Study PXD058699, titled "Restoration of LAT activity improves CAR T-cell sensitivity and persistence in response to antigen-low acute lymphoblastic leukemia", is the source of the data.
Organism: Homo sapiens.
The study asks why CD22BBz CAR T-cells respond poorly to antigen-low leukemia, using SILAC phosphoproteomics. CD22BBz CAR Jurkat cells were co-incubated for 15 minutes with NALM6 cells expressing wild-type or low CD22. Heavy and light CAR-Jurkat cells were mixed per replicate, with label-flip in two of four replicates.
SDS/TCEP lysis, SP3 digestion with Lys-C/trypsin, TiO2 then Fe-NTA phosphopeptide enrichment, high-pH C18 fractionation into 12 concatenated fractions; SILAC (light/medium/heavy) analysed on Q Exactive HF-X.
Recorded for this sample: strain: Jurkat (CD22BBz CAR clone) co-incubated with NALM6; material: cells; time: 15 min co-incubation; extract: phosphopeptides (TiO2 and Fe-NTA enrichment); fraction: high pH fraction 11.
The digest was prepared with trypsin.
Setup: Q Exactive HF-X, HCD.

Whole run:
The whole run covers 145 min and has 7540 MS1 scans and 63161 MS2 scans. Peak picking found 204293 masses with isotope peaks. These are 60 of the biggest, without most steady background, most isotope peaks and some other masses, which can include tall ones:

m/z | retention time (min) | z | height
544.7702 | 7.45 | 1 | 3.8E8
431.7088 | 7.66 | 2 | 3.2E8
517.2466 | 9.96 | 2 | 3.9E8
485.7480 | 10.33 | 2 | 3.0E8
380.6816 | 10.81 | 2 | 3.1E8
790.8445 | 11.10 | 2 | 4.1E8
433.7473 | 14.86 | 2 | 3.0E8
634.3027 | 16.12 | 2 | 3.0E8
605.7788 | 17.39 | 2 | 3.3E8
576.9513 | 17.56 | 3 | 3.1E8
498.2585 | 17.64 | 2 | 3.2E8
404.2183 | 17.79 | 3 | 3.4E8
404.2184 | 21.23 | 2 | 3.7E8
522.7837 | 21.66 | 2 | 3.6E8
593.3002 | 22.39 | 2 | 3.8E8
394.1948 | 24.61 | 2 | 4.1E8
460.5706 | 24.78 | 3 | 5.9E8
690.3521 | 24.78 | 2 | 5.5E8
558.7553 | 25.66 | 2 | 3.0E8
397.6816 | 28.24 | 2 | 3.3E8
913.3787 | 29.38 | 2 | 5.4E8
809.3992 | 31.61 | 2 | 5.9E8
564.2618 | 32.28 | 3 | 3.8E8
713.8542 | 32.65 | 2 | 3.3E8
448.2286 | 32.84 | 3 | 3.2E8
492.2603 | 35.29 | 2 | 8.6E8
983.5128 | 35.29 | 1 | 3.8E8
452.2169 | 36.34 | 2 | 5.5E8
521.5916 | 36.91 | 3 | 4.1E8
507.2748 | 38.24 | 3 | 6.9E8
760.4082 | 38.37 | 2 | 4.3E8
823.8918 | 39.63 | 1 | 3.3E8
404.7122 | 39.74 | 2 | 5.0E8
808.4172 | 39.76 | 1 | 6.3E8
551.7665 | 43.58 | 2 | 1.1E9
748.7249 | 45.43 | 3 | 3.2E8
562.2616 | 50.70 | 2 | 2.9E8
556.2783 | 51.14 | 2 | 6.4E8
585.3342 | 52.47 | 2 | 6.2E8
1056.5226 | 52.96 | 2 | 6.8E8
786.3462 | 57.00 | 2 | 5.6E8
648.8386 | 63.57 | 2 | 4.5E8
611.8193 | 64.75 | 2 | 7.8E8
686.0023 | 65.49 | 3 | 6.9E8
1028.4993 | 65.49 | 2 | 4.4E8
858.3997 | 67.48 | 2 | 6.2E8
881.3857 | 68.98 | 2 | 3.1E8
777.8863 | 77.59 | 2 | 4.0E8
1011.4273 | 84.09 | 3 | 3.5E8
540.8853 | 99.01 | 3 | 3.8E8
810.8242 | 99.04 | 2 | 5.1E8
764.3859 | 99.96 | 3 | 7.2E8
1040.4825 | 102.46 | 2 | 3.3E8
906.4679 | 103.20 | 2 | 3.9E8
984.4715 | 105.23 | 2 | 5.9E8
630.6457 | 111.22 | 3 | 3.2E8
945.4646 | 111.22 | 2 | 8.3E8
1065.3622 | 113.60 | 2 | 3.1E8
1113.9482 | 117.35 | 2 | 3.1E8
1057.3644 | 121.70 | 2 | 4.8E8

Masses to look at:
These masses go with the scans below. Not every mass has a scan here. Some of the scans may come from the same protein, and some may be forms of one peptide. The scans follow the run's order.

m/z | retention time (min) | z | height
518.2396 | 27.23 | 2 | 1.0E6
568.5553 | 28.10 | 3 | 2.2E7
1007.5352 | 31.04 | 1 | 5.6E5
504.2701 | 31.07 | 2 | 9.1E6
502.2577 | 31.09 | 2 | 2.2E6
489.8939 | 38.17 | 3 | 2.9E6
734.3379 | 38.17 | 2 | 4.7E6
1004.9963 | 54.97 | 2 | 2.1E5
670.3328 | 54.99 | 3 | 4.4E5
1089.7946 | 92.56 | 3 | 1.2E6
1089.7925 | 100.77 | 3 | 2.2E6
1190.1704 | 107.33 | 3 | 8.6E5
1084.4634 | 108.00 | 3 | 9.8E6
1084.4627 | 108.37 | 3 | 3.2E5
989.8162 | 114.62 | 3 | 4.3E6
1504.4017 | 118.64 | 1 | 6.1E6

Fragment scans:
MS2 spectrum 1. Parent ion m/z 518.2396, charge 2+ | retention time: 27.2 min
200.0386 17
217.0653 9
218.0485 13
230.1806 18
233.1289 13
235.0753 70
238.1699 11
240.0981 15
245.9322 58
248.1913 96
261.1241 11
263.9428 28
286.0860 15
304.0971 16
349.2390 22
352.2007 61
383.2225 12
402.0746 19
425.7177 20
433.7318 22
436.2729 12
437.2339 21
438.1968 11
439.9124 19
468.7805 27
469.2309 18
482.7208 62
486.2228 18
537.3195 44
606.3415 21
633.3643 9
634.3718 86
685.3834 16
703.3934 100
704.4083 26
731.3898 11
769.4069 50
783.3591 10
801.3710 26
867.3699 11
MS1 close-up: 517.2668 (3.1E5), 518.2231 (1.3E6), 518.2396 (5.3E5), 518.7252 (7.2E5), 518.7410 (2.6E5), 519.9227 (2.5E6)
Top candidate: APYS(+79.97)PTTSK(+4.03) (0.70)
Interpreted peaks:
238.1699,y2
433.7318,y8-H3PO4 2+
482.7208,y8 2+
537.3195,y5
606.3415,y6-H3PO4
769.4069,y7-H3PO4
867.3699,y7

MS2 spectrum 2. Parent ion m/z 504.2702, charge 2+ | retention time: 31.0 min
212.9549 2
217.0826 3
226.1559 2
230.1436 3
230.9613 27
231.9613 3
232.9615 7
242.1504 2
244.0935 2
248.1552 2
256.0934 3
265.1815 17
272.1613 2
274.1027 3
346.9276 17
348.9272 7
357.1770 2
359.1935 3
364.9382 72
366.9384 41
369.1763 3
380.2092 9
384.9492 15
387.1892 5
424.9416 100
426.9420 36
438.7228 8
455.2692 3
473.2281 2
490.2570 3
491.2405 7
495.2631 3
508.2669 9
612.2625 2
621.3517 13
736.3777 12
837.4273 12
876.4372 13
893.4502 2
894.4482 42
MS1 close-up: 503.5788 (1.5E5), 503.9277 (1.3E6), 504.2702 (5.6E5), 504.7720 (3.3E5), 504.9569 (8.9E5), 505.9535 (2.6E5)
Top candidate: IGTDIQDNK(+4.03) (0.99)
Interpreted peaks:
248.1552,y2-NH3
256.0934,internal GTD-H2O
265.1815,y2
272.1613,b3
274.1027,internal GTD
357.1770,internal DIQ
359.1935,a4
369.1763,b4-H2O
380.2092,y3
387.1892,b4
438.7228,y8-H2O 2+
490.2570,y4-H2O
491.2405,y4-NH3
495.2631,precursor-H2O 2+
508.2669,y4
621.3517,y5
736.3777,y6
837.4273,y7
876.4372,y8-H2O
894.4482,y8

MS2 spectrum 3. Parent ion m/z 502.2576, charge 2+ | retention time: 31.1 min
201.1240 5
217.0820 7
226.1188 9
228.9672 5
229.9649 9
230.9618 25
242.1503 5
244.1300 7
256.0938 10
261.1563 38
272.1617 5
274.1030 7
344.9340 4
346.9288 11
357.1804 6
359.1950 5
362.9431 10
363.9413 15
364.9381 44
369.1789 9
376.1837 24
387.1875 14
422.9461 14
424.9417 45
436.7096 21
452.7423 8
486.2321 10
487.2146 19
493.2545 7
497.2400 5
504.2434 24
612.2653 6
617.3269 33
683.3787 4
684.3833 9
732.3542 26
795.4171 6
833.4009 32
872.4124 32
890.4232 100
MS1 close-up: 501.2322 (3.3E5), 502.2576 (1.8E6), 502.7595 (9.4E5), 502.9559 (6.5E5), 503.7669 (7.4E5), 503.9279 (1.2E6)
Against scan 2, the neutral mass is about 4.03 Da lighter. Recurring here: that scan's b3 and b4. Moved by the same mass: that scan's y2 to 261.1563, y3 to 376.1837, y4 to 504.2434, y5 to 617.3269, y6 to 732.3542.
Top candidate: IGTDIQDNK (0.99)
Interpreted peaks:
217.0820,internal TD
242.1503,internal IQ
244.1300,y2-NH3
256.0938,internal GTD-H2O
261.1563,y2
272.1617,b3
274.1030,internal GTD
357.1804,internal DIQ
359.1950,a4
369.1789,b4-H2O
376.1837,y3
387.1875,b4
436.7096,y8-H2O 2+
486.2321,y4-H2O
487.2146,y4-NH3
493.2545,precursor-H2O 2+
504.2434,y4
617.3269,y5
732.3542,y6
833.4009,y7
872.4124,y8-H2O
890.4232,y8

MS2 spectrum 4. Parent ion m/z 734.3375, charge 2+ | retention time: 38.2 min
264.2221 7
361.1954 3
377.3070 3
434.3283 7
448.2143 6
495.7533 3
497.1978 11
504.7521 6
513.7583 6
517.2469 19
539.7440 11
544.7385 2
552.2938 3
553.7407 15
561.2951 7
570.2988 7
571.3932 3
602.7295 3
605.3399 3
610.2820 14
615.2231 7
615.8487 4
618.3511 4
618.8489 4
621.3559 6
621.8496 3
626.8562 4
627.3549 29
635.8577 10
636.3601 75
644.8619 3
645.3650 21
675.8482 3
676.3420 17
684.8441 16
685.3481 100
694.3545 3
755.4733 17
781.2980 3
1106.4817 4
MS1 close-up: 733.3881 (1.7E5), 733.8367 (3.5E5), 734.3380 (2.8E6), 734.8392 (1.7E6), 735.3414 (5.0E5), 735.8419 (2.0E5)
Top candidate: S(+79.97)R(+6.02)ESS(+79.97)PSHGLLK(+4.03) (0.75); or S(+79.97)R(+6.02)ES(+79.97)SPSHGLLK(+4.03) (0.10); or SR(+6.02)ES(+79.97)S(+79.97)PSHGLLK(+4.03) (0.10)
Interpreted peaks, assuming the first:
264.2221,y2
361.1954,b3-H3PO4
377.3070,y3
434.3283,y4
497.1978,b9-H3PO4 2+
553.7407,b10-H3PO4 2+
571.3932,y5
602.7295,b10 2+
605.3399,internal PSHGLL
610.2820,b11-H3PO4 2+
615.2231,b5-H3PO4
685.3481,precursor-H3PO4 2+
755.4733,y7
1106.4817,b10-H3PO4

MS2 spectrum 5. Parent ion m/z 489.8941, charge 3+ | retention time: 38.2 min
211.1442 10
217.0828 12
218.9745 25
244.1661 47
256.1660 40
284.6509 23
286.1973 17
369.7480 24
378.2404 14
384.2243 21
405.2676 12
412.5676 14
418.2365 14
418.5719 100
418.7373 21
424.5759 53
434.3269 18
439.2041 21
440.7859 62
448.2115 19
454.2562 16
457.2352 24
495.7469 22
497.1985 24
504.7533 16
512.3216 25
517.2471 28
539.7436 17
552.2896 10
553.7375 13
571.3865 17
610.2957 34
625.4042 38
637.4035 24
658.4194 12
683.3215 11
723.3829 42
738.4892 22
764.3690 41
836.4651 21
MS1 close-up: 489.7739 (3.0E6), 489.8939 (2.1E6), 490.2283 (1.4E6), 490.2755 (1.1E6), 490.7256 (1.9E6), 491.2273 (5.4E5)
Top candidate: S(+79.97)R(+6.02)ESS(+79.97)PSHGLLK(+4.03) (0.50); or SR(+6.02)ES(+79.97)S(+79.97)PSHGLLK(+4.03) (0.30); or S(+79.97)R(+6.02)ES(+79.97)SPSHGLLK(+4.03) (0.10)
Interpreted peaks, assuming the first:
286.1973,y5 2+
378.2404,y7 2+
434.3269,y4
457.2352,precursor-H3PO4 3+
497.1985,b9-H3PO4 2+
553.7375,b10-H3PO4 2+
571.3865,y5
658.4194,y6

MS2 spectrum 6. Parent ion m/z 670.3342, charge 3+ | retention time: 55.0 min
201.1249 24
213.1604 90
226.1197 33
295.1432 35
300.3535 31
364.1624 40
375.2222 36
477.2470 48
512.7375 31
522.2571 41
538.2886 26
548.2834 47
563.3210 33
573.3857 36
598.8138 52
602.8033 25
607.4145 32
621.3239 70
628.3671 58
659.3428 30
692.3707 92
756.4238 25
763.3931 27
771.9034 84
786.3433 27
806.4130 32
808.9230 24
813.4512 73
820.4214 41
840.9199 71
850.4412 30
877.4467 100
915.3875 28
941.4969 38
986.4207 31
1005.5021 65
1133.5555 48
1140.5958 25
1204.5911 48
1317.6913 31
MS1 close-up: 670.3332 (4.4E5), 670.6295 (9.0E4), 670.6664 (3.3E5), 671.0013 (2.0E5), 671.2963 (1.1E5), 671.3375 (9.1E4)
Top candidate: VLSS(+79.97)PQLAQQGQGLM(+15.99)GHR(+6.02) (0.98)
Interpreted peaks:
201.1249,internal LS
213.1604,b2
226.1197,internal PQ
375.2222,y3
522.2571,y4
602.8033,y11 2+
628.3671,y6-CH4SO
659.3428,y12 2+
692.3707,y6
756.4238,y7-CH4SO
763.3931,y14-NH3 2+
771.9034,y14 2+
806.4130,y15-H3PO4 2+
820.4214,y7
877.4467,y8
1005.5021,y9
1133.5555,y10
1140.5958,y11-CH4SO
1204.5911,y11
1317.6913,y12

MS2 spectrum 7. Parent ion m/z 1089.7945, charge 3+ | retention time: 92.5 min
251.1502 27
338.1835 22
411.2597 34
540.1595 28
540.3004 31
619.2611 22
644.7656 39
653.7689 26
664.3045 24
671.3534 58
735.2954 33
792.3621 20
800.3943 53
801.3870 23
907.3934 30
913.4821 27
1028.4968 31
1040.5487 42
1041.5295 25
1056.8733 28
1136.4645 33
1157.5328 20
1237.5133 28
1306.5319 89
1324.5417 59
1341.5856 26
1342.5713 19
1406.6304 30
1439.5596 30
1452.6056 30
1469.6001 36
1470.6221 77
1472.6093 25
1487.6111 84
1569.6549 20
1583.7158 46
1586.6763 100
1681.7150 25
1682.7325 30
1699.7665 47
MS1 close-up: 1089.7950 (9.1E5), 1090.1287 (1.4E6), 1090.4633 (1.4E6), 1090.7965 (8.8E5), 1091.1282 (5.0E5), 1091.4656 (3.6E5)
Top candidate: HLSPNDNENDTSYVIES(+79.97)DEDLEMEM(+15.99)LK(+4.03) (0.99)
Interpreted peaks:
251.1502,b2
338.1835,b3
411.2597,y3
540.3004,y4
619.2611,b11 2+
653.7689,b12-H2O 2+
664.3045,b6
671.3534,y5
735.2954,b13-H2O 2+
792.3621,y13-H3PO4 2+
800.3943,y6
907.3934,b8
913.4821,y7
1028.4968,y8
1136.4645,b10
1157.5328,y9
1237.5133,b11
1306.5319,b12-H2O
1324.5417,b12
1341.5856,y11-H3PO4
1439.5596,y11
1469.6001,b13-H2O
1470.6221,y12-H3PO4
1487.6111,b13
1569.6549,b14-NH3
1583.7158,y13-H3PO4
1586.6763,b14
1681.7150,y13
1682.7325,b15-NH3
1699.7665,b15

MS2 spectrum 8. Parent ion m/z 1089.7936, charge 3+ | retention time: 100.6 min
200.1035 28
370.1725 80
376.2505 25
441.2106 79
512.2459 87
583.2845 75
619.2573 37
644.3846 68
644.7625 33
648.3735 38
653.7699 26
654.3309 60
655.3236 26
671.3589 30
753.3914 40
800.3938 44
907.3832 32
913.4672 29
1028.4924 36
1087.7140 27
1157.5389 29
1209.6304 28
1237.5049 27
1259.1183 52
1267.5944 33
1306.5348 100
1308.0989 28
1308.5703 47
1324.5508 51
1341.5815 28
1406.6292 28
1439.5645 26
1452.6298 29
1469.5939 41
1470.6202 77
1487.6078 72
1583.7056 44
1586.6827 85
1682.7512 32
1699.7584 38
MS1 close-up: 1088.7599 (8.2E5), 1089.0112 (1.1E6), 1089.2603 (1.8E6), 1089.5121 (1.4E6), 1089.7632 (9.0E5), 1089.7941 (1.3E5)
Top candidate: HLSPNDNENDTSYVIES(+79.97)DEDLEM(+15.99)EMLK(+4.03) (0.45); or HLSPNDNENDTSYVIES(+79.97)DEDLEMEM(+15.99)LK(+4.03) (0.40)
Interpreted peaks, assuming the first:
619.2573,b11 2+
653.7699,b12-H2O 2+
800.3938,y6
907.3832,b8
913.4672,y7
1028.4924,y8
1157.5389,y9
1237.5049,b11
1306.5348,b12-H2O
1324.5508,b12
1341.5815,y11-H3PO4
1439.5645,y11
1469.5939,b13-H2O
1470.6202,y12-H3PO4
1487.6078,b13
1583.7056,y13-H3PO4
1586.6827,b14
1682.7512,b15-NH3
1699.7584,b15

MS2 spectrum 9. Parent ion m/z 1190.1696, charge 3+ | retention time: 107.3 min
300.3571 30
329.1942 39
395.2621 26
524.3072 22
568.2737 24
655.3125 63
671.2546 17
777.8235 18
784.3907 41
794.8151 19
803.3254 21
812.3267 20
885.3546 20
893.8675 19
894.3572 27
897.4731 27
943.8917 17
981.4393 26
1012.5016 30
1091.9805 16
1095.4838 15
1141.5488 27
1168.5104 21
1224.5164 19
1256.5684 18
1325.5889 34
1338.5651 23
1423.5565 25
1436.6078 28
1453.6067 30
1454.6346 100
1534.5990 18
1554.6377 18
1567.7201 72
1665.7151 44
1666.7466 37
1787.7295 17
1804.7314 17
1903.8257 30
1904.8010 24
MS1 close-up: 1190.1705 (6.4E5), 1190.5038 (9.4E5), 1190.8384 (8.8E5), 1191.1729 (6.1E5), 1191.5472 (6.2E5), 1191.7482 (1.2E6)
Top candidate: STEHLSPNDNENDTSYVIES(+79.97)DEDLEMEMLK(+4.03) (0.99)
Interpreted peaks:
395.2621,y3
524.3072,y4
568.2737,b5
655.3125,b6
777.8235,b14 2+
784.3907,y6
812.3267,b15-H2O 2+
893.8675,b16-H2O 2+
894.3572,b16-NH3 2+
897.4731,y7
943.8917,b17-NH3 2+
981.4393,b9
1012.5016,y8
1095.4838,b10
1141.5488,y9
1224.5164,b11
1256.5684,y10
1325.5889,y11-H3PO4
1338.5651,b12
1423.5565,y11
1453.6067,b13
1454.6346,y12-H3PO4
1534.5990,y12-H2O
1554.6377,b14
1567.7201,y13-H3PO4
1665.7151,y13
1787.7295,b16-NH3
1804.7314,b16
1903.8257,b17

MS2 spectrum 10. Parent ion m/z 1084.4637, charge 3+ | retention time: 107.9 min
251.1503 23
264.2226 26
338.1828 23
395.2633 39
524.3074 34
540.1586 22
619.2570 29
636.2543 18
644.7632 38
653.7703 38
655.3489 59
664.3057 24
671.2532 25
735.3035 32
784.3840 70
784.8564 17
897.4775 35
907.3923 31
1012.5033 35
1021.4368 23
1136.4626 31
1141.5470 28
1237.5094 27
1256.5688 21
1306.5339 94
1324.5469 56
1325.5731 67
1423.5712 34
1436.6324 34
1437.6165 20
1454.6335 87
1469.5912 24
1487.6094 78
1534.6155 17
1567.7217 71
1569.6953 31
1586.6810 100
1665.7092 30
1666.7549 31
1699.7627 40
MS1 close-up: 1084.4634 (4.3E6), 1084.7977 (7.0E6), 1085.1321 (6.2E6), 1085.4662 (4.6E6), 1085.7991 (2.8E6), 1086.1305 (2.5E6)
Against scan 7, this peptide measures about 15.99 Da lighter. The peaks in common include that scan's b8, b10, b11, b11 2+, b12, b13, b14 and b15. Moved by the same mass: that scan's y3 to 395.2633, y4 to 524.3074, y5 to 655.3489, y6 to 784.3840, y7 to 897.4775.
Top candidate: HLSPNDNENDTSYVIES(+79.97)DEDLEMEMLK(+4.03) (0.99)
Interpreted peaks:
251.1503,b2
264.2226,y2
338.1828,b3
395.2633,y3
524.3074,y4
619.2570,b11 2+
653.7703,b12-H2O 2+
655.3489,y5
664.3057,b6
735.3035,b13-H2O 2+
784.3840,y6
897.4775,y7
907.3923,b8
1012.5033,y8
1021.4368,b9
1136.4626,b10
1141.5470,y9
1237.5094,b11
1256.5688,y10
1306.5339,b12-H2O
1324.5469,b12
1423.5712,y11
1454.6335,y12-H3PO4
1469.5912,b13-H2O
1487.6094,b13
1534.6155,y12-H2O
1567.7217,y13-H3PO4
1586.6810,b14
1665.7092,y13
1699.7627,b15

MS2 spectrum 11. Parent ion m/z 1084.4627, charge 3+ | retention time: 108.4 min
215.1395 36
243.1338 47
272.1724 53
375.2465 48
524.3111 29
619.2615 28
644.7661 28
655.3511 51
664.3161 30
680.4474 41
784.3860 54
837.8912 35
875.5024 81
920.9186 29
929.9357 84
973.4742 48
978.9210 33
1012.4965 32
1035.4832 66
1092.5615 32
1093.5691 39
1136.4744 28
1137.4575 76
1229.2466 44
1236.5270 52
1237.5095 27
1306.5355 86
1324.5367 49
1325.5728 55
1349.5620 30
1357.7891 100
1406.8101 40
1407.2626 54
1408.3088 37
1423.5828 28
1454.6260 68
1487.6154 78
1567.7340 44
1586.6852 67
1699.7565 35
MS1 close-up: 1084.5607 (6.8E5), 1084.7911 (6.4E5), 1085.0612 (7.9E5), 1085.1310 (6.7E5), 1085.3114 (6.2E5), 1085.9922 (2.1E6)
Same precursor as scan 10 and at about the same time. Shared peaks include that scan's b13, b14, b15, y4, y5, y6, y8 and y11.
Top candidate: HLSPNDNENDTSYVIES(+79.97)DEDLEMEMLK(+4.03) (0.90)
Interpreted peaks:
215.1395,internal IE-CO
243.1338,internal IE
524.3111,y4
619.2615,b11 2+
655.3511,y5
664.3161,b6
784.3860,y6
1012.4965,y8
1136.4744,b10
1237.5095,b11
1306.5355,b12-H2O
1324.5367,b12
1325.5728,y11-H3PO4
1423.5828,y11
1454.6260,y12-H3PO4
1487.6154,b13
1567.7340,y13-H3PO4
1586.6852,b14
1699.7565,b15

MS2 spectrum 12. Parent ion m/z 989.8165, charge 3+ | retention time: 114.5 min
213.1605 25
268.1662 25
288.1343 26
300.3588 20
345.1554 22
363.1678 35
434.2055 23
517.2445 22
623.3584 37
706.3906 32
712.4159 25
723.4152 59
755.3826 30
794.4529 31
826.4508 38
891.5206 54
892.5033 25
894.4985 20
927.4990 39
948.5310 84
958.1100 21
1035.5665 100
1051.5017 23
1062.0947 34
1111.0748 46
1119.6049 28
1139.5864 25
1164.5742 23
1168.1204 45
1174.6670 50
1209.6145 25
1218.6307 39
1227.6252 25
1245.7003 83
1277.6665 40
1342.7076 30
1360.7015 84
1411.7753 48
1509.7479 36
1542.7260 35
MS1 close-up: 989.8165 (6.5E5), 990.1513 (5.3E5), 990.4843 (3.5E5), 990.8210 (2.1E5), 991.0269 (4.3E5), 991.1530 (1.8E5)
Top candidate: ASFGATGGPPAHLLT(+79.97)PS(+79.97)PLSGPGGSSLLEK(+4.03) (0.90)
Interpreted peaks:
288.1343,b3-H2O
345.1554,b4-H2O
363.1678,b4
434.2055,b5
517.2445,b6-H2O
623.3584,y13 2+
706.3906,y15-H3PO4 2+
755.3826,y15 2+
794.4529,y8
891.5206,y9
948.5310,y10
1035.5665,y11
1051.5017,b12
1111.0748,y22-H3PO4 2+
1139.5864,y23-H3PO4 2+
1164.5742,b13
1168.1204,y24-H3PO4 2+
1218.6307,y25-H3PO4 2+
1245.7003,y13
1277.6665,b14
1360.7015,b15-H3PO4
1411.7753,y15-H3PO4
1509.7479,y15

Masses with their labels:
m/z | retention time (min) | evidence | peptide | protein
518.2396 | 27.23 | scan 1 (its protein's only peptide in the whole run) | APYS(+79.97)PTTSK(+4.03) (uncertain) | VCPIP1, if the peptide is right (rests on one peptide)
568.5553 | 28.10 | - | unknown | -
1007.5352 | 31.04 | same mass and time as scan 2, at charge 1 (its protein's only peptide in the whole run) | IGTDIQDNK(+4.03) | FDPS (rests on one peptide)
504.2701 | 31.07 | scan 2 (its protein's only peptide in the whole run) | IGTDIQDNK(+4.03) | FDPS (rests on one peptide)
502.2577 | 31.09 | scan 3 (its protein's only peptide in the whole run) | IGTDIQDNK | FDPS (rests on one peptide)
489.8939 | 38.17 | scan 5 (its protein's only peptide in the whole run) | S(+79.97)R(+6.02)ESS(+79.97)PSHGLLK(+4.03) (site uncertain) | VCPIP1 (rests on one peptide)
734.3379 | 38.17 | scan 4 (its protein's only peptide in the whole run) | S(+79.97)R(+6.02)ESS(+79.97)PSHGLLK(+4.03) (site uncertain) | VCPIP1 (rests on one peptide)
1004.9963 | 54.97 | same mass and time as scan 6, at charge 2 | VLSS(+79.97)PQLAQQGQGLM(+15.99)GHR(+6.02) | KMT2D
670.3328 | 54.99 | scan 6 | VLSS(+79.97)PQLAQQGQGLM(+15.99)GHR(+6.02) | KMT2D
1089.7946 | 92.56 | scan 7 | HLSPNDNENDTSYVIES(+79.97)DEDLEMEM(+15.99)LK(+4.03) | WRN
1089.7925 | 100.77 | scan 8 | HLSPNDNENDTSYVIES(+79.97)DEDLEM(+15.99)EMLK(+4.03) (site uncertain) | WRN
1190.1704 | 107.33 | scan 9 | STEHLSPNDNENDTSYVIES(+79.97)DEDLEMEMLK(+4.03) | WRN
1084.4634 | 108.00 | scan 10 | HLSPNDNENDTSYVIES(+79.97)DEDLEMEMLK(+4.03) | WRN
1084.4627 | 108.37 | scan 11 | HLSPNDNENDTSYVIES(+79.97)DEDLEMEMLK(+4.03) | WRN
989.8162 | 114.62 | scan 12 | ASFGATGGPPAHLLT(+79.97)PS(+79.97)PLSGPGGSSLLEK(+4.03) | KMT2D
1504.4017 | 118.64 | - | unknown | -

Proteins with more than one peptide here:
- Scans 6 and 12: 2 peptides of Histone-lysine N-methyltransferase 2D (KMT2D, O14686). These scans cover residues 3183-3212 and 3834-3851 of its 5537 residues.
- Scans 7, 8, 9, 10 and 11: 2 peptides of Bifunctional 3'-5' exonuclease/ATP-dependent helicase WRN (WRN, Q14191). These scans cover residues 421-450 of its 1432 residues.